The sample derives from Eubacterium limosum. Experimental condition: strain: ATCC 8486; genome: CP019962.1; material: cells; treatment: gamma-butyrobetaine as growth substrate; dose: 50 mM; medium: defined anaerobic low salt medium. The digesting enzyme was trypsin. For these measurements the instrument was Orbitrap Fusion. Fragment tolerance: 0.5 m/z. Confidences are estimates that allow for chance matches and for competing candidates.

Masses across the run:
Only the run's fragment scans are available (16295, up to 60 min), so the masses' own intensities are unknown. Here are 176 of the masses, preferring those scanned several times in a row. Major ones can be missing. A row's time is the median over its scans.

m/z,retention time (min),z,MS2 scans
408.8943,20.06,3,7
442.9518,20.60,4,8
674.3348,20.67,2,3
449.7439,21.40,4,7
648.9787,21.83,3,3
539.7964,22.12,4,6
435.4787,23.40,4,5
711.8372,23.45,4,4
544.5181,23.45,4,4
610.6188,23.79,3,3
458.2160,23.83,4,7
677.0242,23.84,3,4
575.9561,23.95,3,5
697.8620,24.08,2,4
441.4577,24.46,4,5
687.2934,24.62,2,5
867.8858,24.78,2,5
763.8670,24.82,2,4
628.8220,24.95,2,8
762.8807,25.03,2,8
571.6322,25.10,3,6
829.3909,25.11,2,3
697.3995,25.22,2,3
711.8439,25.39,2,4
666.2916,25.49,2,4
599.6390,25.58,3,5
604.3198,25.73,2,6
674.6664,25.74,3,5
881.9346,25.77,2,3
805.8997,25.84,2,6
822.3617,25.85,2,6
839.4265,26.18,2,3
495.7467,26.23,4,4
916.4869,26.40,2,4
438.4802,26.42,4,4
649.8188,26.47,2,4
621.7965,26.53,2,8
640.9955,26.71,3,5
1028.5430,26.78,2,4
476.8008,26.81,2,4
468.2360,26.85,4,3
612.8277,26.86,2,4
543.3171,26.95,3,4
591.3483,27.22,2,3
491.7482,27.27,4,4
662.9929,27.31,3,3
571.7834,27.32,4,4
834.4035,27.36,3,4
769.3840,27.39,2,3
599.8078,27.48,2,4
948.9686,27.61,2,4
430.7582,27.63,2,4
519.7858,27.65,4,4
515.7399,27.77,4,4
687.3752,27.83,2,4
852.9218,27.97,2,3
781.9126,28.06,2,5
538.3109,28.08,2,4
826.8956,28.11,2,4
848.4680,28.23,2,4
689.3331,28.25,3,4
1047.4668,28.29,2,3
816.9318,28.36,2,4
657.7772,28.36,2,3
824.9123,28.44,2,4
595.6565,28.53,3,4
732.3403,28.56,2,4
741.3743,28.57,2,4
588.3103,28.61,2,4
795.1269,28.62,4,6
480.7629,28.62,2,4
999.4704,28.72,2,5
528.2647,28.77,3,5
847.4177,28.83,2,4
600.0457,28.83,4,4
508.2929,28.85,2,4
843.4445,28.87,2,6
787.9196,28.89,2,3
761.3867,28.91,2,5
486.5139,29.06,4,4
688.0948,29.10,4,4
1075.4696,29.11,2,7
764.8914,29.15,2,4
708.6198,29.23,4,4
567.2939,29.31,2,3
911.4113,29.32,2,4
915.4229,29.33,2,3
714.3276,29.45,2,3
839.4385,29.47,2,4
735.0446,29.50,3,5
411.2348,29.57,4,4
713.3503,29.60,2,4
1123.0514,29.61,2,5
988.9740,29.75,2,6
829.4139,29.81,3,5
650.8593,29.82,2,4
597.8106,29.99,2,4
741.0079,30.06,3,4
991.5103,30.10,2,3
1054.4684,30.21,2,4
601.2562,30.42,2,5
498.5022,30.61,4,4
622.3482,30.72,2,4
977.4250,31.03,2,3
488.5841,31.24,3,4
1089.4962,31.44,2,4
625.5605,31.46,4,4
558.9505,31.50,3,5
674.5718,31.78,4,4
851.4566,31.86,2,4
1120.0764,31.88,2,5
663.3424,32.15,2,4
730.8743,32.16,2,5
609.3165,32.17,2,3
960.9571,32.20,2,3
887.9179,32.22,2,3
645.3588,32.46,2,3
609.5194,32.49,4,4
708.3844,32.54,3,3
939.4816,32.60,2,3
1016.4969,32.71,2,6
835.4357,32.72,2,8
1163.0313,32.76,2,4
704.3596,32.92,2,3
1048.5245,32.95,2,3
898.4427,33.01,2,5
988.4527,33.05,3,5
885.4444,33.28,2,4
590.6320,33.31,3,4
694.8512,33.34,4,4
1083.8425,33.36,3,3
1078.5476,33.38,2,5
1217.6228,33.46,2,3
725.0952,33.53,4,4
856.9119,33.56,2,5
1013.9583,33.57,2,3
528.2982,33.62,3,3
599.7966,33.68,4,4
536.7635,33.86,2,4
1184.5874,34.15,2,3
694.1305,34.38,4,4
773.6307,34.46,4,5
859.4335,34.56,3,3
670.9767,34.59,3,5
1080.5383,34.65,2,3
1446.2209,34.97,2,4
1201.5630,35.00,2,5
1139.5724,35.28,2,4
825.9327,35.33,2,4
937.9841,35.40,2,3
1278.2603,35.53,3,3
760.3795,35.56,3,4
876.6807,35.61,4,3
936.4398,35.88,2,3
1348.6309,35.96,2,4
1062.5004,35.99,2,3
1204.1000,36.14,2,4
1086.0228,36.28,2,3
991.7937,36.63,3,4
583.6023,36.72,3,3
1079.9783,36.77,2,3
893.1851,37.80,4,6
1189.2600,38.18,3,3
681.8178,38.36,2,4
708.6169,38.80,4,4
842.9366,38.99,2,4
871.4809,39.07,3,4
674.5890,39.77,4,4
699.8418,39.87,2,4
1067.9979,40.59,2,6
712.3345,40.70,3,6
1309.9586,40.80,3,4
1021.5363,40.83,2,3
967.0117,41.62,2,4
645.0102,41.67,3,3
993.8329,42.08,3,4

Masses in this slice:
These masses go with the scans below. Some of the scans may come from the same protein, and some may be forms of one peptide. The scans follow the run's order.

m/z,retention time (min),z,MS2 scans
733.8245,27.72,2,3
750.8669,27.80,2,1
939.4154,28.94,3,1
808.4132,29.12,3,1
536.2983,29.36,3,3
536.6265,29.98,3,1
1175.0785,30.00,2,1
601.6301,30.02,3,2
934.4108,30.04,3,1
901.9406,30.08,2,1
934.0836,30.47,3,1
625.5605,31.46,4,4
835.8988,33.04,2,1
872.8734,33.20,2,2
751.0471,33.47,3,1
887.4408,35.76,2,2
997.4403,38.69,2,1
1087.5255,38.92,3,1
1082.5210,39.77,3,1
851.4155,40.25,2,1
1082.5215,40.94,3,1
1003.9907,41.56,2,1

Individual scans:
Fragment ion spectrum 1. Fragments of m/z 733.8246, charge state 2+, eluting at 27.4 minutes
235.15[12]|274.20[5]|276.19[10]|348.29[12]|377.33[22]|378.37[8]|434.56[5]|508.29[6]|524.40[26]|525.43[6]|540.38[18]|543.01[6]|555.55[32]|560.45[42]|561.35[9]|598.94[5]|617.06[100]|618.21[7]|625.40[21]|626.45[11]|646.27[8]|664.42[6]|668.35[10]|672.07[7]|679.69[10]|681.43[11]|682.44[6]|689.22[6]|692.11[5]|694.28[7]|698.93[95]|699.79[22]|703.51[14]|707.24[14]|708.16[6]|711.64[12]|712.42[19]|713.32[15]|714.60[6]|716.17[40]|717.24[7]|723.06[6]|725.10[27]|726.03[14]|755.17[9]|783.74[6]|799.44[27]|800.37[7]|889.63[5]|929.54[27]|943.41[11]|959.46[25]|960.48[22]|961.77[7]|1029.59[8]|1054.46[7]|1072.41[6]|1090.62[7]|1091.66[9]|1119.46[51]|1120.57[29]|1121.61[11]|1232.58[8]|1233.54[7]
Marked peaks: 235.15 -> b2 | 276.19 -> y2 | 348.29 -> b3 | 377.33 -> y3 | 378.37 -> y3 M+1 | 508.29 -> b4 | 524.40 -> y4 | 525.43 -> y4 M+1 | 560.45 -> y9++ | 617.06 -> y10++ | 625.40 -> y5 | 626.45 -> y5 M+1 | 668.35 -> b5 | 681.43 -> y11-H2O++ | 712.42 -> y6 | 725.10 -> precursor-H2O++ | 799.44 -> y7 | 800.37 -> y7 M+1 | 943.41 -> b8 | 959.46 -> y8 | 1072.41 -> b9-H2O | 1090.62 -> b9 | 1119.46 -> y9 | 1120.57 -> y9 M+1 | 1232.58 -> y10 | 1233.54 -> y10 M+1
Proposed sequence: SFIC[Carbamidomethyl]C[Carbamidomethyl]SSTFTTR
Estimated confidence: 0.99
Not ruled out: -
Protein: Butyryl-CoA:acetate CoA-transferase (B2M23_20590, A0AAC9QXY4)

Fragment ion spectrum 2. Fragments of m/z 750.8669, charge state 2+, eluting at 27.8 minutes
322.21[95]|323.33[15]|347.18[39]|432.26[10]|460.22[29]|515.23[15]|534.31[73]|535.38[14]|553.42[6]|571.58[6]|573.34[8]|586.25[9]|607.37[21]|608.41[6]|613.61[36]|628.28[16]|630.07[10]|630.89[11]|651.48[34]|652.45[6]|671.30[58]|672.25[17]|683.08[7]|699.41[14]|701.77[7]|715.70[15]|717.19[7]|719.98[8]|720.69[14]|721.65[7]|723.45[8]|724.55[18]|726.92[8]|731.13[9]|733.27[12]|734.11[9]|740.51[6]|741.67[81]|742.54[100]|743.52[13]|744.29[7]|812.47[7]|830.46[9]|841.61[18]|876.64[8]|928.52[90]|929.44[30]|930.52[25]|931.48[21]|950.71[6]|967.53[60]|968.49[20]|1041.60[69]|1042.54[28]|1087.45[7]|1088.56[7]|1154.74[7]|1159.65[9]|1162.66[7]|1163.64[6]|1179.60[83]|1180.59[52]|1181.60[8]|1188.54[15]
Marked peaks: 322.21 -> y2 | 347.18 -> b3 | 432.26 -> a4 | 460.22 -> b4 | 534.31 -> y4 | 535.38 -> y4 M+1 | 573.34 -> b5 | 613.61 -> y11++ | 671.30 -> y5 | 672.25 -> y5 M+1 | 741.67 -> precursor-H2O++ | 812.47 -> b8-H2O | 830.46 -> b8 | 841.61 -> y7 | 928.52 -> y8 | 929.44 -> y8 M+1 | 967.53 -> b9 | 968.49 -> b9 M+1 | 1041.60 -> y9 | 1042.54 -> y9 M+1 | 1154.74 -> y10 | 1179.60 -> b11 | 1180.59 -> b11 M+1
Proposed sequence: C[Carbamidomethyl]DAIISVAHPDFR
Estimated confidence: 0.99
Not ruled out: -
Protein: Butyryl-CoA:acetate CoA-transferase (B2M23_20590, A0AAC9QXY4)

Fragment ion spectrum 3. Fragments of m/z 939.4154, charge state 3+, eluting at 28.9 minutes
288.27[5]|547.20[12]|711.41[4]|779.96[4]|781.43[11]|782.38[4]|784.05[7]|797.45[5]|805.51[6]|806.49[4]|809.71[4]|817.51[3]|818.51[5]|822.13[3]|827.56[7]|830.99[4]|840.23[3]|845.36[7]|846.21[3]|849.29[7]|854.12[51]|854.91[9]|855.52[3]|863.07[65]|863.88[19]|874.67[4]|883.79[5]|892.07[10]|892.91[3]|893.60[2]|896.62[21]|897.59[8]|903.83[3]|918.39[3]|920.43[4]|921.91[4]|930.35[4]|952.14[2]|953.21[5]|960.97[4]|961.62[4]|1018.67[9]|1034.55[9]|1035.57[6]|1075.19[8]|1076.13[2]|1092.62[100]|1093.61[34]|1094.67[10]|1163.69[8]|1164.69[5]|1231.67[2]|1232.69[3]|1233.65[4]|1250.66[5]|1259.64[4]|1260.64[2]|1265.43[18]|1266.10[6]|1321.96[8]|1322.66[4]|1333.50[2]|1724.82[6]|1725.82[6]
Marked peaks: 288.27 -> y2 | 547.20 -> y9++ | 781.43 -> y6 | 782.38 -> y6 M+1 | 784.05 -> b12++ | 805.51 -> b6 | 806.49 -> b6 M+1 | 818.51 -> b13-H2O++ | 827.56 -> b13++ | 854.12 -> b14-H2O++ | 863.07 -> b14++ | 892.07 -> y15++ | 896.62 -> y7 | 897.59 -> y7 M+1 | 920.43 -> b7 | 952.14 -> b16-H2O++ | 960.97 -> b16++ | 1018.67 -> b17++ | 1034.55 -> b8 | 1035.57 -> b8 M+1 | 1075.19 -> y18++ | 1092.62 -> y9 | 1093.61 -> y9 M+1 | 1163.69 -> y10 | 1164.69 -> y10 M+1 | 1231.67 -> a10 | 1232.69 -> y11-H2O | 1233.65 -> y11-NH3 | 1250.66 -> y11 | 1259.64 -> b10 | 1260.64 -> b10 M+1 | 1265.43 -> b21++ | 1321.96 -> b22++ | 1724.82 -> b14 | 1725.82 -> b14 M+1
Proposed sequence: LYDYIHDNPQC[Carbamidomethyl]M[Oxidation]SAPVDYTNDIR
Estimated confidence: 0.99
Not ruled out: -
Protein: Butyryl-CoA:acetate CoA-transferase (B2M23_20590, A0AAC9QXY4)

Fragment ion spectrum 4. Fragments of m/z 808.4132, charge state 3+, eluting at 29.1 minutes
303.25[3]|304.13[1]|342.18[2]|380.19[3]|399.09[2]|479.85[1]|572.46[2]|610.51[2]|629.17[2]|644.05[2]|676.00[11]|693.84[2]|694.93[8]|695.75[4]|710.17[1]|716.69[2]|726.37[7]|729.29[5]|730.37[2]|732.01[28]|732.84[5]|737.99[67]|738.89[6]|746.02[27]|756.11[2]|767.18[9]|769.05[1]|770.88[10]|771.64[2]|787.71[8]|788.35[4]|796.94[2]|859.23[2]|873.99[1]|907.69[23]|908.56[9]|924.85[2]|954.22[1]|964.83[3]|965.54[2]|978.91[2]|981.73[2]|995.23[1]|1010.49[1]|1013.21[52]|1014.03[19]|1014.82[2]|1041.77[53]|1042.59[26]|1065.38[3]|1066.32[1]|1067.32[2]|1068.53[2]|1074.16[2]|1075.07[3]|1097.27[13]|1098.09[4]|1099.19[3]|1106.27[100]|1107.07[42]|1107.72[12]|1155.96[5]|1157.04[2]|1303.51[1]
Marked peaks: 303.25 -> y2 | 399.09 -> b4 | 629.17 -> y13++ | 676.00 -> y20+++ | 694.93 -> y21+++ | 737.99 -> y22+++ | 770.88 -> y23+++ | 907.69 -> y18++ | 964.83 -> y19++ | 1013.21 -> y20++ | 1041.77 -> y21++ | 1097.27 -> y22-H2O++ | 1106.27 -> y22++ | 1155.96 -> y23++
Proposed sequence: IVEGPNPLM[Oxidation]AELGAGGPATDVDKR
Estimated confidence: 0.99
Not ruled out: -
Protein: Butyryl-CoA:acetate CoA-transferase (B2M23_20590, A0AAC9QXY4)

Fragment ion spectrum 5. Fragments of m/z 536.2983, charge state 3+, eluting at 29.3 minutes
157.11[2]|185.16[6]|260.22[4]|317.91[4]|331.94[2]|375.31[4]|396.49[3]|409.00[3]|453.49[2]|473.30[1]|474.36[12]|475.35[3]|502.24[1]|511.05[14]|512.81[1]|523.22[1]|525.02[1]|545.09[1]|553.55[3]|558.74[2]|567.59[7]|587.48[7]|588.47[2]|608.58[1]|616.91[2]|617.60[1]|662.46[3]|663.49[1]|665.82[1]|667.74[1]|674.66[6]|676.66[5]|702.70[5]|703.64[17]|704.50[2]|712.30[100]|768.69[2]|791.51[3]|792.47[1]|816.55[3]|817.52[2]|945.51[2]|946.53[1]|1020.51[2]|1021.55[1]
Marked peaks: 157.11 -> a2 | 185.16 -> b2 | 260.22 -> y2 | 375.31 -> y3 | 396.49 -> b8++ | 409.00 -> y7++ | 453.49 -> b9++ | 474.36 -> y4 | 475.35 -> y4 M+1 | 511.05 -> b10++ | 567.59 -> b11++ | 587.48 -> y5 | 588.47 -> y5 M+1 | 616.91 -> b12++ | 662.46 -> b7 | 663.49 -> b7 M+1 | 674.66 -> b13++ | 676.66 -> y12++ | 703.64 -> y13-NH3++ | 712.30 -> y13++ | 768.69 -> y14++ | 791.51 -> b8 | 792.47 -> b8 M+1 | 816.55 -> y7 | 817.52 -> y7 M+1 | 945.51 -> y8 | 946.53 -> y8 M+1 | 1020.51 -> b10 | 1021.55 -> b10 M+1
Proposed sequence: ALAAHVVENDLVDLK
Estimated confidence: 0.99
Not ruled out: -
Protein: Butyryl-CoA:acetate CoA-transferase (B2M23_20590, A0AAC9QXY4)

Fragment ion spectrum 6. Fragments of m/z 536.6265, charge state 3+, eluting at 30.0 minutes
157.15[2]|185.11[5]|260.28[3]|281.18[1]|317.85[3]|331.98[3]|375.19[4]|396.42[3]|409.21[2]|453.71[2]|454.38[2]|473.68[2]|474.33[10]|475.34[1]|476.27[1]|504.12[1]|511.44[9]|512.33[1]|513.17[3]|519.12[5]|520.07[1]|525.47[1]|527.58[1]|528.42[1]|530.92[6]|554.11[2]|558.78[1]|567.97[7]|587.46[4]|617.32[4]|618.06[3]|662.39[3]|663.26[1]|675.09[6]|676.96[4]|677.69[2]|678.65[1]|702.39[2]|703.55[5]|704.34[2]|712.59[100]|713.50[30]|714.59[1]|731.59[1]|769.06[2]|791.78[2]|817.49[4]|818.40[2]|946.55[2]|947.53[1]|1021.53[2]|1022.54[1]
Compared with scan 5, this peptide measures about 0.98 Da heavier. Recurring here: that scan's b13++, y2, y3, y4, y5, y12++, y13++ and y14++.
Marked peaks: 157.15 -> a2 | 185.11 -> b2 | 260.28 -> y2 | 331.98 -> b7++ | 375.19 -> y3 | 396.42 -> b8++ | 453.71 -> b9++ | 474.33 -> y4 | 475.34 -> y4 M+1 | 511.44 -> b10++ | 567.97 -> b11++ | 587.46 -> y5 | 617.32 -> b12++ | 662.39 -> b7 | 663.26 -> b7 M+1 | 675.09 -> b13++ | 676.96 -> y12++ | 702.39 -> y6 | 703.55 -> y13-H2O++ | 712.59 -> y13++ | 769.06 -> y14++ | 817.49 -> y7 | 818.40 -> y7 M+1 | 946.55 -> y8 | 947.53 -> y8 M+1 | 1021.53 -> b10 | 1022.54 -> b10 M+1
Proposed sequence: ALAAHVVEN[Deamidated]DLVDLK
Estimated confidence: 0.99
Not ruled out: -
Protein: Butyryl-CoA:acetate CoA-transferase (B2M23_20590, A0AAC9QXY4)

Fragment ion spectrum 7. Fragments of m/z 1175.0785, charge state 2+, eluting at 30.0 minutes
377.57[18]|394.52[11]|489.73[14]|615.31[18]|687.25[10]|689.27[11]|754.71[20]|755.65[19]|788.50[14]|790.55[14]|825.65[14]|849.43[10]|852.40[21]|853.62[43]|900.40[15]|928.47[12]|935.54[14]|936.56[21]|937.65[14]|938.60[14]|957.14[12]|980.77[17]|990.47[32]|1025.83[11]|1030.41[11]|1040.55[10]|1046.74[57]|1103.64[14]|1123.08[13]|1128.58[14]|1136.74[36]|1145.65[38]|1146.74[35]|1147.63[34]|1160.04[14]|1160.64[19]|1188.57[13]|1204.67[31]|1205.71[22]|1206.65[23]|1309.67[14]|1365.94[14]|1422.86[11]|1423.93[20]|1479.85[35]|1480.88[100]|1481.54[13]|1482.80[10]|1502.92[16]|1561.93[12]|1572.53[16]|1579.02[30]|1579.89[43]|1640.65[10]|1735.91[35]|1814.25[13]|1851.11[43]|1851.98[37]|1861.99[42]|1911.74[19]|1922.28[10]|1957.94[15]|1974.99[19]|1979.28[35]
Marked peaks: 790.55 -> y16++ | 849.43 -> y8 | 852.40 -> b10-NH3 | 936.56 -> y9 | 937.65 -> y9 M+1 | 980.77 -> y21-H2O++ | 1040.55 -> b13 | 1146.74 -> y11 | 1309.67 -> y12 | 1423.93 -> y14 | 1480.88 -> y15 | 1482.80 -> b17-H2O | 1561.93 -> y16-H2O | 1579.89 -> y16 | 1735.91 -> y18
Proposed sequence: SGNIGANGVVGGGYPLSC[Carbamidomethyl]GAALTQ[Deamidated]K
Estimated confidence: 0.30
Not ruled out: -
Protein: Pyruvate dehydrogenase (B2M23_13200, A0AAC9W4S4), if the peptide is right

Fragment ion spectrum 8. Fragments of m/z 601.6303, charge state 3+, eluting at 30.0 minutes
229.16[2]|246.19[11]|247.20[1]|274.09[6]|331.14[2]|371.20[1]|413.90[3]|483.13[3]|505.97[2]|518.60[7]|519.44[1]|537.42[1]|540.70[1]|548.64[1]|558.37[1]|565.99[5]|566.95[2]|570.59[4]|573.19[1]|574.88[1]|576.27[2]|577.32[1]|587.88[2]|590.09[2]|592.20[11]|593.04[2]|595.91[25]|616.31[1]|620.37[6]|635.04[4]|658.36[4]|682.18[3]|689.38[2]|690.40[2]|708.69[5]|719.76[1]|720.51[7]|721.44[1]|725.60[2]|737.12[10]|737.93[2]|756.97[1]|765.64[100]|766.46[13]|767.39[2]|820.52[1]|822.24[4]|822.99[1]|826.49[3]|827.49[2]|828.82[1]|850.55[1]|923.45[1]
Marked peaks: 246.19 -> a2 | 274.09 -> b2 | 413.90 -> y7++ | 505.97 -> y9++ | 570.59 -> y10++ | 595.91 -> precursor-H2O+++ | 635.04 -> y11++ | 689.38 -> y6 | 708.69 -> y12++ | 737.12 -> y13++ | 765.64 -> y14++ | 822.24 -> y15++ | 826.49 -> y7 | 827.49 -> y7 M+1
Proposed sequence: C[Carbamidomethyl]LGGFEEAIHISQVDK
Estimated confidence: 0.99
Not ruled out: -
Protein: Butyryl-CoA:acetate CoA-transferase (B2M23_20590, A0AAC9QXY4)

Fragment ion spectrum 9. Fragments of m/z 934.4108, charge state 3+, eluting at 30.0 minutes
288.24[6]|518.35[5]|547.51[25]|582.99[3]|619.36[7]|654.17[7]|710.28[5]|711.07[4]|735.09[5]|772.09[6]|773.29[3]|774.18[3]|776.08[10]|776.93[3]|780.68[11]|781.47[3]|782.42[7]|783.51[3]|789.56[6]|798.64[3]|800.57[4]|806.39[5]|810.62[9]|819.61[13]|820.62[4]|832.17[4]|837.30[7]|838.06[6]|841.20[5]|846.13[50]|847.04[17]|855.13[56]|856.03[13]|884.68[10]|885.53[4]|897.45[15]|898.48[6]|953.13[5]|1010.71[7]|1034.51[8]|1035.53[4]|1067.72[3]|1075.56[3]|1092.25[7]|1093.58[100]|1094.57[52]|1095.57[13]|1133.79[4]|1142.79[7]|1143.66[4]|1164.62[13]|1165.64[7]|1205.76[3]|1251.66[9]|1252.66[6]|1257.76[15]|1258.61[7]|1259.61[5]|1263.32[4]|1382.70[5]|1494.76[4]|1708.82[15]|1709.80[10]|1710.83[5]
Against scan 3, this peptide measures about 15.01 Da lighter. Recurring here: scan 3's b8, y2 and y9++. Moved by the same mass, divided by the ion's charge: that scan's b12++ to 776.08, b13++ to 819.61, b14++ to 855.13, b16++ to 953.13, b17++ to 1010.71.
Marked peaks: 288.24 -> y2 | 518.35 -> y4 | 547.51 -> y9++ | 582.99 -> y10++ | 619.36 -> y5 | 710.28 -> b11++ | 772.09 -> y13++ | 776.08 -> b12++ | 782.42 -> y6 | 783.51 -> y6 M+1 | 810.62 -> b13-H2O++ | 819.61 -> b13++ | 846.13 -> b14-H2O++ | 855.13 -> b14++ | 884.68 -> y15++ | 897.45 -> y7 | 898.48 -> y7 M+1 | 953.13 -> b16++ | 1010.71 -> b17++ | 1034.51 -> b8 | 1035.53 -> b8 M+1 | 1067.72 -> y18++ | 1075.56 -> y9-H2O | 1092.25 -> b18++ | 1093.58 -> y9 | 1094.57 -> y9 M+1 | 1142.79 -> b19++ | 1164.62 -> y10 | 1165.64 -> y10 M+1 | 1205.76 -> y20++ | 1251.66 -> y11 | 1252.66 -> y11 M+1 | 1257.76 -> b21++ | 1263.32 -> y21++ | 1382.70 -> y12 | 1708.82 -> b14 | 1709.80 -> b14 M+1
Proposed sequence: LYDYIHDNPQC[Carbamidomethyl]MSAPVDYTN[Deamidated]DIR
Estimated confidence: 0.95
Not ruled out: -
Protein: Butyryl-CoA:acetate CoA-transferase (B2M23_20590, A0AAC9QXY4)

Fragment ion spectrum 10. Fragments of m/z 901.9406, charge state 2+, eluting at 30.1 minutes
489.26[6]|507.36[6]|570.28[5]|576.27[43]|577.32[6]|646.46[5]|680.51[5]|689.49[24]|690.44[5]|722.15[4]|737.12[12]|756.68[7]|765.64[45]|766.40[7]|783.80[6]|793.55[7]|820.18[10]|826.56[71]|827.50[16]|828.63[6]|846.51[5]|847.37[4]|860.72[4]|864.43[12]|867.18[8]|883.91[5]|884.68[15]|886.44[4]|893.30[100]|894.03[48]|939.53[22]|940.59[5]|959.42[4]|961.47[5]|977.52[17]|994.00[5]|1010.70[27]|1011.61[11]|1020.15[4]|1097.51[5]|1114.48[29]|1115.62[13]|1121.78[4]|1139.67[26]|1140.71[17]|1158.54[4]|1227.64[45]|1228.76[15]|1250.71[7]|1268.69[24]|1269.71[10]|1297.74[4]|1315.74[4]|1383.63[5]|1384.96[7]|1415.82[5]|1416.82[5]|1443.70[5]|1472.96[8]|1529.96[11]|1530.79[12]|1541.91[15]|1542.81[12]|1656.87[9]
Same neutral mass as scan 8, at another charge and at about the same time. Shared peaks include scan 8's y6, y7, y10++, y13++ and y14++.
Marked peaks: 489.26 -> y4 | 507.36 -> a5 | 570.28 -> y10++ | 576.27 -> y5 | 577.32 -> y5 M+1 | 646.46 -> b6-H2O | 689.49 -> y6 | 690.44 -> y6 M+1 | 737.12 -> y13++ | 765.64 -> y14++ | 826.56 -> y7 | 827.50 -> y7 M+1 | 846.51 -> b8-H2O | 864.43 -> b8 | 893.30 -> precursor-H2O++ | 939.53 -> y8 | 940.59 -> y8 M+1 | 959.42 -> b9-H2O | 977.52 -> b9 | 1010.70 -> y9 | 1011.61 -> y9 M+1 | 1097.51 -> b10-NH3 | 1114.48 -> b10 | 1115.62 -> b10 M+1 | 1121.78 -> y10-H2O | 1139.67 -> y10 | 1140.71 -> y10 M+1 | 1227.64 -> b11 | 1228.76 -> b11 M+1 | 1250.71 -> y11-H2O | 1268.69 -> y11 | 1269.71 -> y11 M+1 | 1415.82 -> y12 | 1416.82 -> y12 M+1 | 1472.96 -> y13 | 1529.96 -> y14 | 1530.79 -> y14 M+1 | 1541.91 -> b14 | 1542.81 -> b14 M+1 | 1656.87 -> b15
Proposed sequence: C[Carbamidomethyl]LGGFEEAIHISQVDK
Estimated confidence: 0.99
Not ruled out: -
Protein: Butyryl-CoA:acetate CoA-transferase (B2M23_20590, A0AAC9QXY4)

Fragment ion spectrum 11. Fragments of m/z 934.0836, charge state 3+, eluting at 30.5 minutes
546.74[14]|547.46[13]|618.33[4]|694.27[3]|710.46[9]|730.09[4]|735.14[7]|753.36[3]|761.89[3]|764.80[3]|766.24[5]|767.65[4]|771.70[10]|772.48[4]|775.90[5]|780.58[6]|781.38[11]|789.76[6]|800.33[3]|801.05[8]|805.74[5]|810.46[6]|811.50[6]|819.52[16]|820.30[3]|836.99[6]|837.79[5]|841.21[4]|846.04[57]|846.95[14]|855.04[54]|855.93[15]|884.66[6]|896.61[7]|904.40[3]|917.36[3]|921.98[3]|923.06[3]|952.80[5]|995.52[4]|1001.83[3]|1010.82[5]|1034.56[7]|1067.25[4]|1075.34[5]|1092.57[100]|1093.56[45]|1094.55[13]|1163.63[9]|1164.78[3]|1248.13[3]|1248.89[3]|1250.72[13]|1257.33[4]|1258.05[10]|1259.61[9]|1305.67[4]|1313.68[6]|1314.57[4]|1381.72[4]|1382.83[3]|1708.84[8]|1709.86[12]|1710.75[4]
Against scan 9, this peptide measures about 0.98 Da lighter. Recurring here: that scan's b11++, b12++, b13++, b14, b14++, b21++, y13++ and y18++.
Marked peaks: 618.33 -> y5 | 710.46 -> b11++ | 771.70 -> y13++ | 775.90 -> b12++ | 781.38 -> y6 | 810.46 -> b13-H2O++ | 819.52 -> b13++ | 846.04 -> b14-H2O++ | 855.04 -> b14++ | 995.52 -> y8 | 1034.56 -> b8 | 1067.25 -> y18++ | 1092.57 -> y9 | 1093.56 -> y9 M+1 | 1163.63 -> y10 | 1164.78 -> y10 M+1 | 1248.13 -> b21-H2O++ | 1250.72 -> y11 | 1257.33 -> b21++ | 1259.61 -> b10 | 1313.68 -> b22++ | 1381.72 -> y12 | 1382.83 -> y12 M+1 | 1708.84 -> b14
Proposed sequence: LYDYIHDNPQC[Carbamidomethyl]MSAPVDYTNDIR
Estimated confidence: 0.99
Not ruled out: -
Protein: Butyryl-CoA:acetate CoA-transferase (B2M23_20590, A0AAC9QXY4)

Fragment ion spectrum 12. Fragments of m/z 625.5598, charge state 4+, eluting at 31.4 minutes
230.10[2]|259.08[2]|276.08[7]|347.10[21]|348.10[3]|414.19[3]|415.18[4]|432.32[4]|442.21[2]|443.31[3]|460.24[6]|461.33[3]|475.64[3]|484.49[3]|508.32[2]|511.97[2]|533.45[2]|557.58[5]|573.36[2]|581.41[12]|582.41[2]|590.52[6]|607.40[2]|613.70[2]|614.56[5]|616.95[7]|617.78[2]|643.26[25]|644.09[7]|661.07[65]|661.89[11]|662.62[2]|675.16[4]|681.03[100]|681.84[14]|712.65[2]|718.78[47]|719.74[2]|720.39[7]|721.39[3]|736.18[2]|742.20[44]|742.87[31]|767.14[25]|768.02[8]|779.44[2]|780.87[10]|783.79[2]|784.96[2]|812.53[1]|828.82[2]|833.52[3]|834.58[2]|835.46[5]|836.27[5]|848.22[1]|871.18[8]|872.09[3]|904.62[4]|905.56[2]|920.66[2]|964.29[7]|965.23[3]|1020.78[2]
Marked peaks: 347.10 -> y3 or b3 | 460.24 -> b4 | 573.36 -> b5 | 581.41 -> b11-H2O++ or y15+++ | 590.52 -> b11++ | 643.26 -> y17+++ or y6-NH3 | 661.07 -> y11++ | 681.03 -> y18+++ | 767.14 -> y13++ | 780.87 -> y21+++ | 835.46 -> y14++ | 871.18 -> y15++ | 1020.78 -> y18++
Proposed sequence: C[Carbamidomethyl]DAIISVAHPDFRDELIAEAEK
Estimated confidence: 0.99
Not ruled out: -
Protein: Butyryl-CoA:acetate CoA-transferase (B2M23_20590, A0AAC9QXY4)

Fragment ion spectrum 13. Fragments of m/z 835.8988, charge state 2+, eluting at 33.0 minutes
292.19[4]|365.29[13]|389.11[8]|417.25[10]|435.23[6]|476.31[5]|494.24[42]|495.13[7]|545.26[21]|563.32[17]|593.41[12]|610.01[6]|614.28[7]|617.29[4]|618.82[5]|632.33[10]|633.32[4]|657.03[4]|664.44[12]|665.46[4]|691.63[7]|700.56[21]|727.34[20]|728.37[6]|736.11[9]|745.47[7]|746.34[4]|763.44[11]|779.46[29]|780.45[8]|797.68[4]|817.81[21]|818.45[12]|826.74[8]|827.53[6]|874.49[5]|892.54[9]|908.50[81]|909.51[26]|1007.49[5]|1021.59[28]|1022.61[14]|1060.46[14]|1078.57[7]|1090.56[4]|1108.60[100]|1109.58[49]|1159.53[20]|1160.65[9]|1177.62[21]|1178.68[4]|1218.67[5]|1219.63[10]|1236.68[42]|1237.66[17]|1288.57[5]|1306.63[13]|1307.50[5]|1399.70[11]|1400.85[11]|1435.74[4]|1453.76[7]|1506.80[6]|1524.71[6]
Marked peaks: 365.29 -> y3 | 417.25 -> b4-H2O | 435.23 -> b4 | 476.31 -> y4-H2O | 494.24 -> y4 | 495.13 -> y4 M+1 | 545.26 -> b5-H2O | 563.32 -> b5 | 593.41 -> y5 | 610.01 -> y11-H2O++ | 618.82 -> y11++ | 632.33 -> b6-H2O | 664.44 -> y6 | 665.46 -> y6 M+1 | 700.56 -> y12++ | 736.11 -> y13++ | 745.47 -> b7-H2O | 763.44 -> b7 | 779.46 -> y7 | 780.45 -> y7 M+1 | 826.74 -> precursor-H2O++ | 874.49 -> b8-H2O | 892.54 -> b8 | 908.50 -> y8 | 909.51 -> y8 M+1 | 1007.49 -> b9 | 1021.59 -> y9 | 1022.61 -> y9 M+1 | 1060.46 -> b10-H2O | 1078.57 -> b10 | 1090.56 -> y10-H2O | 1108.60 -> y10 | 1109.58 -> y10 M+1 | 1159.53 -> b11-H2O | 1160.65 -> b11-H2O M+1 | 1177.62 -> b11 | 1178.68 -> b11 M+1 | 1218.67 -> y11-H2O | 1219.63 -> y11-NH3 | 1236.68 -> y11 | 1237.66 -> y11 M+1 | 1288.57 -> b12-H2O | 1306.63 -> b12 | 1307.50 -> b12 M+1 | 1399.70 -> y12 | 1400.85 -> y12 M+1 | 1435.74 -> b13-H2O | 1506.80 -> b14-H2O | 1524.71 -> b14
Proposed sequence: EAAYQSIEDAVEFAK
Estimated confidence: 0.99
Not ruled out: -
Protein: Pyruvate dehydrogenase (B2M23_13200, A0AAC9W4S4)

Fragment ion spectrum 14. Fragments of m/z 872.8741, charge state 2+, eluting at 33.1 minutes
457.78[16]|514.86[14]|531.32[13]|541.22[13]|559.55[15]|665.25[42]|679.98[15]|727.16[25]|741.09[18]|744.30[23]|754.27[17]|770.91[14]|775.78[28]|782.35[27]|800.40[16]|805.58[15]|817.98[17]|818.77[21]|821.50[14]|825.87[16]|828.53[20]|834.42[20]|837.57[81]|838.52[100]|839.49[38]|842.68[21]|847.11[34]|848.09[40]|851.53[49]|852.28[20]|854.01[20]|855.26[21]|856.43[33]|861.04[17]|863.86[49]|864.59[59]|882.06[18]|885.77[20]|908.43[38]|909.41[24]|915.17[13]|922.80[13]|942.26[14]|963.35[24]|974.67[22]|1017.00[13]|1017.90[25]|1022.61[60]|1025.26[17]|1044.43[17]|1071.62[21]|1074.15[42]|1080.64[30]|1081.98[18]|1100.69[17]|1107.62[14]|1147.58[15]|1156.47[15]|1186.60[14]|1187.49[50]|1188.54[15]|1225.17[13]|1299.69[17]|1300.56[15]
Marked peaks: 531.32 -> a5 | 541.22 -> b5-H2O | 559.55 -> b5 | 665.25 -> y6 | 837.57 -> b7 | 851.53 -> y7 | 863.86 -> precursor-H2O++ | 908.43 -> y8 | 909.41 -> y8 M+1 | 1071.62 -> y9 | 1080.64 -> b9 | 1186.60 -> y10 | 1299.69 -> y11 | 1300.56 -> y11 M+1
Proposed sequence: SGDWLDYGWC[Carbamidomethyl]SATAR
Estimated confidence: 0.99
Not ruled out: -
Protein: Butyryl-CoA:acetate CoA-transferase (B2M23_20590, A0AAC9QXY4)

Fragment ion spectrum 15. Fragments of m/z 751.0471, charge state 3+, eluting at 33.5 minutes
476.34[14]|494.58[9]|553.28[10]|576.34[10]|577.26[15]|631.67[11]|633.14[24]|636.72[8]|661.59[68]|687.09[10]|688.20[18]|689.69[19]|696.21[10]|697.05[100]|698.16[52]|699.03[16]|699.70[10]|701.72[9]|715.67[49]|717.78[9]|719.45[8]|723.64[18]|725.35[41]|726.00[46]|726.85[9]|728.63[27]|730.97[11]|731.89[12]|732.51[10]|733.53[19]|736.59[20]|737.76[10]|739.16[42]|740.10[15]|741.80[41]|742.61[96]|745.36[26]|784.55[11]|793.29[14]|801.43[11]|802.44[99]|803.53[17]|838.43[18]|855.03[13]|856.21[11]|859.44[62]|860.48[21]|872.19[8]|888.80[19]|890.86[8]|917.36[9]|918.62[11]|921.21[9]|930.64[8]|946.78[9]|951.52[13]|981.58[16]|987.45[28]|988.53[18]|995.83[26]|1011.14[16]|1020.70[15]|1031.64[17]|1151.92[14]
Marked peaks: 476.34 -> y4 | 494.58 -> y11++ | 576.34 -> b11++ | 577.26 -> y5 | 633.14 -> b12++ | 661.59 -> b13++ | 697.05 -> b14++ | 725.35 -> b15++ | 745.36 -> y7 | 802.44 -> y8 | 803.53 -> y8 M+1 | 859.44 -> y9 | 860.48 -> y9 M+1 | 888.80 -> b19++ | 930.64 -> y10 | 951.52 -> b9 | 987.45 -> y11 | 988.53 -> y11 M+1 | 995.83 -> b21++
Proposed sequence: IVEGPNPLMAELGAGGPATDVDK
Estimated confidence: 0.90
Not ruled out: -
Protein: Butyryl-CoA:acetate CoA-transferase (B2M23_20590, A0AAC9QXY4)

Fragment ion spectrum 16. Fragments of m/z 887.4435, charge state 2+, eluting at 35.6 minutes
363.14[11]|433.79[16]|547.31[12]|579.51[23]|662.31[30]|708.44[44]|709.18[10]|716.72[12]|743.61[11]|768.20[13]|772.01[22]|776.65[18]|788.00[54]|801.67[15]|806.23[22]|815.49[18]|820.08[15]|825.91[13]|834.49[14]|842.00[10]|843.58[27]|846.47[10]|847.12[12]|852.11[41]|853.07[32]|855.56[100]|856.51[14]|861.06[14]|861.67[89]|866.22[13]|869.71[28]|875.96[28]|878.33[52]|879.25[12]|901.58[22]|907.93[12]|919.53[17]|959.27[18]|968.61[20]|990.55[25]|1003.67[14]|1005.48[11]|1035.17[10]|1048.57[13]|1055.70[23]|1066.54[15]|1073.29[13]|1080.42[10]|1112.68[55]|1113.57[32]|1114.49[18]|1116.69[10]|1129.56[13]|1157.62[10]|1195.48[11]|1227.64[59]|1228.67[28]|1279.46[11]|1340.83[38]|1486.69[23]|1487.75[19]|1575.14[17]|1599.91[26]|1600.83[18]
Marked peaks: 363.14 -> b3 | 547.31 -> b5 | 579.51 -> y4 | 662.31 -> b6 | 708.44 -> y5 | 788.00 -> y13++ | 852.11 -> y14++ | 855.56 -> y6 | 856.51 -> y6 M+1 | 878.33 -> precursor-H2O++ | 901.58 -> b9-H2O | 919.53 -> b9 | 968.61 -> y7 | 1048.57 -> b10-H2O | 1055.70 -> y8 | 1066.54 -> b10 | 1112.68 -> y9 | 1113.57 -> y9 M+1 | 1195.48 -> b11 | 1227.64 -> y10 | 1228.67 -> y10 M+1 | 1340.83 -> y11 | 1486.69 -> b13 | 1487.75 -> b13 M+1 | 1599.91 -> b14 | 1600.83 -> b14 M+1
Proposed sequence: AQYALDGSLFEQYIR
Estimated confidence: 0.99
Not ruled out: -
Protein: Peptide ABC transporter permease (B2M23_01790, A0AAC9QRK2)

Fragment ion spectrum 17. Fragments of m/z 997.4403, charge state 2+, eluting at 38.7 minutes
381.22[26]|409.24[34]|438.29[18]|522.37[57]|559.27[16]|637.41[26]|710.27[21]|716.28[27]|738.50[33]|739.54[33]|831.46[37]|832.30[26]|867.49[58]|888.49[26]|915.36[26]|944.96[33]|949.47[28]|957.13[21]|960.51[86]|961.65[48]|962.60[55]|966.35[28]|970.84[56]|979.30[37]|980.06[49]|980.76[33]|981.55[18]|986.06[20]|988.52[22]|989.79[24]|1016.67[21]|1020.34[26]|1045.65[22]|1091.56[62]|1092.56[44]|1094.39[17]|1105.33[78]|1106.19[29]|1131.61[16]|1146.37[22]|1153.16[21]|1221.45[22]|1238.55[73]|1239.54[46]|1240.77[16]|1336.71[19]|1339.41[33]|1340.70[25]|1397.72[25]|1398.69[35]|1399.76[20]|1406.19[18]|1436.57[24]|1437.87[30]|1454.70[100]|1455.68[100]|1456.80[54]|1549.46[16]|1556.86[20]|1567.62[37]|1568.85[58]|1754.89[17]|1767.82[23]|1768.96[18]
Marked peaks: 409.24 -> b4-H2O | 438.29 -> y4 | 522.37 -> b5-H2O | 637.41 -> b6-H2O | 716.28 -> y6 | 738.50 -> b7-H2O | 831.46 -> y7 | 960.51 -> y8 | 961.65 -> y8 M+1 | 988.52 -> precursor-H2O++ | 1016.67 -> b9-H2O | 1091.56 -> y9 | 1092.56 -> y9 M+1 | 1238.55 -> y10 | 1239.54 -> y10 M+1 | 1436.57 -> y12-H2O | 1454.70 -> y12 | 1455.68 -> y12 M+1 | 1556.86 -> b13 | 1567.62 -> y13 | 1767.82 -> y15 | 1768.96 -> y15 M+1
Proposed sequence: EPSIIDTFMEDYDFSGK
Estimated confidence: 0.99
Not ruled out: -
Protein: Flavodoxin (B2M23_01710, A0AAC9QRJ4)

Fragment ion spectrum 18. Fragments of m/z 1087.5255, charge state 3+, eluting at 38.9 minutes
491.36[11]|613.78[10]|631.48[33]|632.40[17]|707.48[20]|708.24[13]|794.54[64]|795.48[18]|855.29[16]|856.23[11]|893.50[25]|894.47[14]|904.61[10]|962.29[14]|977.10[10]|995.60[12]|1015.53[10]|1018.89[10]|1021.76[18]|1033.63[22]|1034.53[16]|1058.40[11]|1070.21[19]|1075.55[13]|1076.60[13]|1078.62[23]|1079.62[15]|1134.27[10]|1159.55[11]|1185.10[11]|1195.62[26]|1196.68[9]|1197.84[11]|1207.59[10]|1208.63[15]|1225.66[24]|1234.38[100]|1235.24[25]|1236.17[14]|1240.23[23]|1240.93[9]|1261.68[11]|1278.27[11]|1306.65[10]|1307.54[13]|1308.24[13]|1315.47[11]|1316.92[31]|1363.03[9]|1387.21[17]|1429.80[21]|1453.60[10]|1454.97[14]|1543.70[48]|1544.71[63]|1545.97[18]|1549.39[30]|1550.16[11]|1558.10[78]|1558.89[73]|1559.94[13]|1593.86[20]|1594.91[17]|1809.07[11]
Marked peaks: 491.36 -> y5 | 707.48 -> y7 | 794.54 -> y8 | 795.48 -> y8 M+1 | 855.29 -> b16++ | 893.50 -> y9 | 894.47 -> y9 M+1 | 904.61 -> b17++ | 962.29 -> b18++ | 995.60 -> b9 | 1018.89 -> b19++ | 1033.63 -> y20++ | 1078.62 -> y11 | 1079.62 -> y11 M+1 | 1195.62 -> b11 | 1196.68 -> b11 M+1 | 1208.63 -> y12-NH3 | 1225.66 -> y12 | 1234.38 -> b23++ | 1558.10 -> b30++ | 1593.86 -> b15 | 1594.91 -> b15 M+1
Proposed sequence: SISAIDNFM[Oxidation]SINNAVDVDLFGQVSSESSGIK
Estimated confidence: 0.90
Not ruled out: -
Protein: Butyryl-CoA:acetate CoA-transferase (B2M23_20590, A0AAC9QXY4)

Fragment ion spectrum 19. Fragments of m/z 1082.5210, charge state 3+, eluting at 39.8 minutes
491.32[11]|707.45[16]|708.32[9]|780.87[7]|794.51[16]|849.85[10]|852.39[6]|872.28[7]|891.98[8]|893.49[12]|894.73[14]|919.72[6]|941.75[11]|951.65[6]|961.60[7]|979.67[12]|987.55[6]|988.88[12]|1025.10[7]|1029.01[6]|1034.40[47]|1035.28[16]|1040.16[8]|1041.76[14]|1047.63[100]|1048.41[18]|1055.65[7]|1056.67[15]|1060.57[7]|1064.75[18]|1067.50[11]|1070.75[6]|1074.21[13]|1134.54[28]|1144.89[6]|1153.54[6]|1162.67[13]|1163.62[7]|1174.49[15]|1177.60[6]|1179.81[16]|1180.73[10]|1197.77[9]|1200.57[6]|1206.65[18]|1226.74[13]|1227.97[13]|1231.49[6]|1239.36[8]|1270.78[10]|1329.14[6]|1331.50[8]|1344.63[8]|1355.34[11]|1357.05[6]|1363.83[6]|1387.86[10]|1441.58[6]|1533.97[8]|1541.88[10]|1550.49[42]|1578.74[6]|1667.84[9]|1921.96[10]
Marked peaks: 491.32 -> y5 | 707.45 -> y7 | 708.32 -> y7 M+1 | 794.51 -> y8 | 893.49 -> y9 | 919.72 -> y18++ | 951.65 -> a9 | 961.60 -> b9-H2O | 979.67 -> b9 | 1025.10 -> y20-H2O++ | 1034.40 -> y20++ | 1060.57 -> y11-H2O | 1134.54 -> y22++ | 1162.67 -> b11-NH3 | 1163.62 -> b11-NH3 M+1 | 1179.81 -> b11 | 1180.73 -> b11 M+1 | 1226.74 -> b23++ | 1387.86 -> y26++ | 1550.49 -> b30++ | 1578.74 -> b15 | 1667.84 -> y16
Proposed sequence: SISAIDNFMSINN[Deamidated]AVDVDLFGQVSSESSGIK
Estimated confidence: 0.40
Not ruled out: SISAIDNFMSIN[Deamidated]NAVDVDLFGQVSSESSGIK, probability 0.35; SISAIDN[Deamidated]FMSINNAVDVDLFGQVSSESSGIK, probability 0.10
These differ only in where the modification sits.
Protein: Butyryl-CoA:acetate CoA-transferase (B2M23_20590, A0AAC9QXY4)

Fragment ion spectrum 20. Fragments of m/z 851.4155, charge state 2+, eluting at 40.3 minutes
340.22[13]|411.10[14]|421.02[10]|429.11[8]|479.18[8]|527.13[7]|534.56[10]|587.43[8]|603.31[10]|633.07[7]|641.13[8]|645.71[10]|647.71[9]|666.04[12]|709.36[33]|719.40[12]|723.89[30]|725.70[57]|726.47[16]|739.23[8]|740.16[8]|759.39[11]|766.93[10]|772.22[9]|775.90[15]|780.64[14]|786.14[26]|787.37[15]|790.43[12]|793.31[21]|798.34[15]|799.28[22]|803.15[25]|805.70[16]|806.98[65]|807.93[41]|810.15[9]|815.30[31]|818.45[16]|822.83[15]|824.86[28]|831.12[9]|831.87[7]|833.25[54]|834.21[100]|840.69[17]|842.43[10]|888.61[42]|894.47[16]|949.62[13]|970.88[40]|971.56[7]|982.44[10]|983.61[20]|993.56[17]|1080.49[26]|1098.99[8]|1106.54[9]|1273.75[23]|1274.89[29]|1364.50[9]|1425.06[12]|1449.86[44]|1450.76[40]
Marked peaks: 429.11 -> b4 | 709.36 -> y6 | 790.43 -> y7-H2O | 842.43 -> precursor-H2O++ | 894.47 -> b9 | 993.56 -> b10 | 1106.54 -> b11 | 1273.75 -> y12 | 1449.86 -> b14 | 1450.76 -> b14 M+1
Proposed sequence: N[Deamidated]SPEPPVTAVLEDVYA
Estimated confidence: 0.50
Not ruled out: -
Protein: Pyruvate dehydrogenase (B2M23_13200, A0AAC9W4S4), if the peptide is right

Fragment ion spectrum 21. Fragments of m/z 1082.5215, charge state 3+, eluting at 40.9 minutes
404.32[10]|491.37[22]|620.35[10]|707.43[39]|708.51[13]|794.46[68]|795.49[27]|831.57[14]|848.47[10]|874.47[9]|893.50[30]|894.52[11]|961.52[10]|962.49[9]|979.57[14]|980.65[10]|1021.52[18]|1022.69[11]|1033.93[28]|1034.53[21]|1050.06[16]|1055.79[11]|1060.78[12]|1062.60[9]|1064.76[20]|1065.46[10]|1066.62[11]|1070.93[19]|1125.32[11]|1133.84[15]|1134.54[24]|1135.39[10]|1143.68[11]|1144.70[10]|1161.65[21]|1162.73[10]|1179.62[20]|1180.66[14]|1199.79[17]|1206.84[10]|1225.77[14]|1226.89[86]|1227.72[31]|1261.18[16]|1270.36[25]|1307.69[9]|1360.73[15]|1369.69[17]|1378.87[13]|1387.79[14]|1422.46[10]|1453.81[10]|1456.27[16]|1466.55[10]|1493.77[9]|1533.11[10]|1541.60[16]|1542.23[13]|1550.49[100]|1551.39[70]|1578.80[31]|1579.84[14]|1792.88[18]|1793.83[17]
Relative to scan 18, the neutral mass is about 15.01 Da lighter. The peaks in common include that scan's y5, y7, y8, y9, y12 and y20++. Shifted by that mass, divided by the ion's charge: scan 18's b15 to 1578.80, b23++ to 1226.89, b30++ to 1550.49.
Marked peaks: 404.32 -> y4 | 491.37 -> y5 | 620.35 -> y6 | 707.43 -> y7 | 708.51 -> y7 M+1 | 794.46 -> y8 | 795.49 -> y8 M+1 | 848.47 -> b8 | 893.50 -> y9 | 894.52 -> y9 M+1 | 961.52 -> b9-H2O | 979.57 -> b9 | 980.65 -> b9 M+1 | 1021.52 -> y10 | 1022.69 -> y10 M+1 | 1033.93 -> y20++ | 1066.62 -> b10 | 1134.54 -> y22++ | 1161.65 -> b11-H2O | 1162.73 -> b11-H2O M+1 | 1179.62 -> b11 | 1180.66 -> b11 M+1 | 1199.79 -> y23++ | 1225.77 -> y12 | 1226.89 -> b23++ | 1261.18 -> b24-H2O++ | 1270.36 -> b24++ | 1387.79 -> y26++ | 1453.81 -> y14 | 1456.27 -> b28-H2O++ | 1493.77 -> b29++ | 1550.49 -> b30++ | 1578.80 -> b15 | 1792.88 -> b17 | 1793.83 -> b17 M+1
Proposed sequence: SISAIDNFMSINN[Deamidated]AVDVDLFGQVSSESSGIK
Estimated confidence: 0.55
Not ruled out: SISAIDNFMSIN[Deamidated]NAVDVDLFGQVSSESSGIK, probability 0.40
These differ only in where the modification sits.
Protein: Butyryl-CoA:acetate CoA-transferase (B2M23_20590, A0AAC9QXY4)

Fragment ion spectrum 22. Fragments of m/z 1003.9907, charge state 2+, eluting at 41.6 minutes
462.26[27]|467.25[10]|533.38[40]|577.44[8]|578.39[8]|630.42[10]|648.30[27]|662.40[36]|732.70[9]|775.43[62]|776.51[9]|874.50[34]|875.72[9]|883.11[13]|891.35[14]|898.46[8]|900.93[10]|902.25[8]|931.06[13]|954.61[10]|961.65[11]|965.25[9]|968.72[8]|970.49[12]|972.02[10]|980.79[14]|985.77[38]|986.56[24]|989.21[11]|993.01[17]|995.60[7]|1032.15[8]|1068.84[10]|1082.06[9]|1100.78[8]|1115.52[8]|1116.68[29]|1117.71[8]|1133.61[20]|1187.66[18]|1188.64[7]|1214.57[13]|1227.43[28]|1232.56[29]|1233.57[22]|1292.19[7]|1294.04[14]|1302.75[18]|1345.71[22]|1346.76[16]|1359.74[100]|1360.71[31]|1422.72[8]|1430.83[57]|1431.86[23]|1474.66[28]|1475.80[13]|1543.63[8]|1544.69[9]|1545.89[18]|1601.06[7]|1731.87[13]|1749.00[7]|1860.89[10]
Marked peaks: 462.26 -> y3 | 533.38 -> y4 | 577.44 -> b6 | 630.42 -> b7-H2O | 648.30 -> b7 | 662.40 -> y5 | 775.43 -> y6 | 776.51 -> y6 M+1 | 874.50 -> y7 | 891.35 -> b10 | 1115.52 -> b12-H2O | 1116.68 -> y9 | 1117.71 -> y9 M+1 | 1133.61 -> b12 | 1187.66 -> y10 | 1188.64 -> y10 M+1 | 1214.57 -> b13-H2O | 1232.56 -> b13 | 1233.57 -> b13 M+1 | 1302.75 -> y11 | 1345.71 -> b14 | 1346.76 -> b14 M+1 | 1359.74 -> y12 | 1360.71 -> y12 M+1 | 1430.83 -> y13 | 1431.86 -> y13 M+1 | 1474.66 -> b15 | 1475.80 -> b15 M+1 | 1545.89 -> b16 | 1601.06 -> y15 | 1731.87 -> b17 | 1860.89 -> b18
Proposed sequence: GADYGLAGDALEVLEAWEK
Estimated confidence: 0.99
Not ruled out: -
Protein: Electron transfer flavoprotein alpha subunit apoprotein (B2M23_12025, A0AAC9QV21)

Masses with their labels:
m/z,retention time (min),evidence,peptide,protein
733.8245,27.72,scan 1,SFIC[Carbamidomethyl]C[Carbamidomethyl]SSTFTTR,Butyryl-CoA:acetate CoA-transferase (A0AAC9QXY4)
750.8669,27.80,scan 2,C[Carbamidomethyl]DAIISVAHPDFR,Butyryl-CoA:acetate CoA-transferase (A0AAC9QXY4)
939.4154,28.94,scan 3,LYDYIHDNPQC[Carbamidomethyl]M[Oxidation]SAPVDYTNDIR,Butyryl-CoA:acetate CoA-transferase (A0AAC9QXY4)
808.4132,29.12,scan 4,IVEGPNPLM[Oxidation]AELGAGGPATDVDKR,Butyryl-CoA:acetate CoA-transferase (A0AAC9QXY4)
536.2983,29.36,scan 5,ALAAHVVENDLVDLK,Butyryl-CoA:acetate CoA-transferase (A0AAC9QXY4)
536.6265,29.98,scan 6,ALAAHVVEN[Deamidated]DLVDLK,Butyryl-CoA:acetate CoA-transferase (A0AAC9QXY4)
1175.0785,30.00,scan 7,SGNIGANGVVGGGYPLSC[Carbamidomethyl]GAALTQ[Deamidated]K (only a guess),"Pyruvate dehydrogenase (A0AAC9W4S4), if the peptide is right"
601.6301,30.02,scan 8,C[Carbamidomethyl]LGGFEEAIHISQVDK,Butyryl-CoA:acetate CoA-transferase (A0AAC9QXY4)
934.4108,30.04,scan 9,LYDYIHDNPQC[Carbamidomethyl]MSAPVDYTN[Deamidated]DIR,Butyryl-CoA:acetate CoA-transferase (A0AAC9QXY4)
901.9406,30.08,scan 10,C[Carbamidomethyl]LGGFEEAIHISQVDK,Butyryl-CoA:acetate CoA-transferase (A0AAC9QXY4)
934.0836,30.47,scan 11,LYDYIHDNPQC[Carbamidomethyl]MSAPVDYTNDIR,Butyryl-CoA:acetate CoA-transferase (A0AAC9QXY4)
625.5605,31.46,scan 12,C[Carbamidomethyl]DAIISVAHPDFRDELIAEAEK,Butyryl-CoA:acetate CoA-transferase (A0AAC9QXY4)
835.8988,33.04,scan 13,EAAYQSIEDAVEFAK,Pyruvate dehydrogenase (A0AAC9W4S4)
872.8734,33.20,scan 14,SGDWLDYGWC[Carbamidomethyl]SATAR,Butyryl-CoA:acetate CoA-transferase (A0AAC9QXY4)
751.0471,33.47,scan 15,IVEGPNPLMAELGAGGPATDVDK,Butyryl-CoA:acetate CoA-transferase (A0AAC9QXY4)
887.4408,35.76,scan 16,AQYALDGSLFEQYIR,Peptide ABC transporter permease (A0AAC9QRK2)
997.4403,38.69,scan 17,EPSIIDTFMEDYDFSGK,Flavodoxin (A0AAC9QRJ4)
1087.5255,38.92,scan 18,SISAIDNFM[Oxidation]SINNAVDVDLFGQVSSESSGIK,Butyryl-CoA:acetate CoA-transferase (A0AAC9QXY4)
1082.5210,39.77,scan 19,SISAIDNFMSINN[Deamidated]AVDVDLFGQVSSESSGIK (site uncertain),Butyryl-CoA:acetate CoA-transferase (A0AAC9QXY4)
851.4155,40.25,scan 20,N[Deamidated]SPEPPVTAVLEDVYA (uncertain),"Pyruvate dehydrogenase (A0AAC9W4S4), if the peptide is right"
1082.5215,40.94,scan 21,SISAIDNFMSINN[Deamidated]AVDVDLFGQVSSESSGIK (site uncertain),Butyryl-CoA:acetate CoA-transferase (A0AAC9QXY4)
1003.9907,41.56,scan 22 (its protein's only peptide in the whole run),GADYGLAGDALEVLEAWEK,Electron transfer flavoprotein alpha subunit apoprotein (A0AAC9QV21) (rests on one peptide)

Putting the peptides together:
- Scans 1, 2, 3, 4, 5, 6, 8, 9, 10, 11, 12, 14, 15, 18, 19 and 21: 10 peptides of Butyryl-CoA:acetate CoA-transferase (B2M23_20590, A0AAC9QXY4). These scans cover residues 23-37, 42-56, 165-204, 285-338, 361-372 and 418-439 of its 450 residues.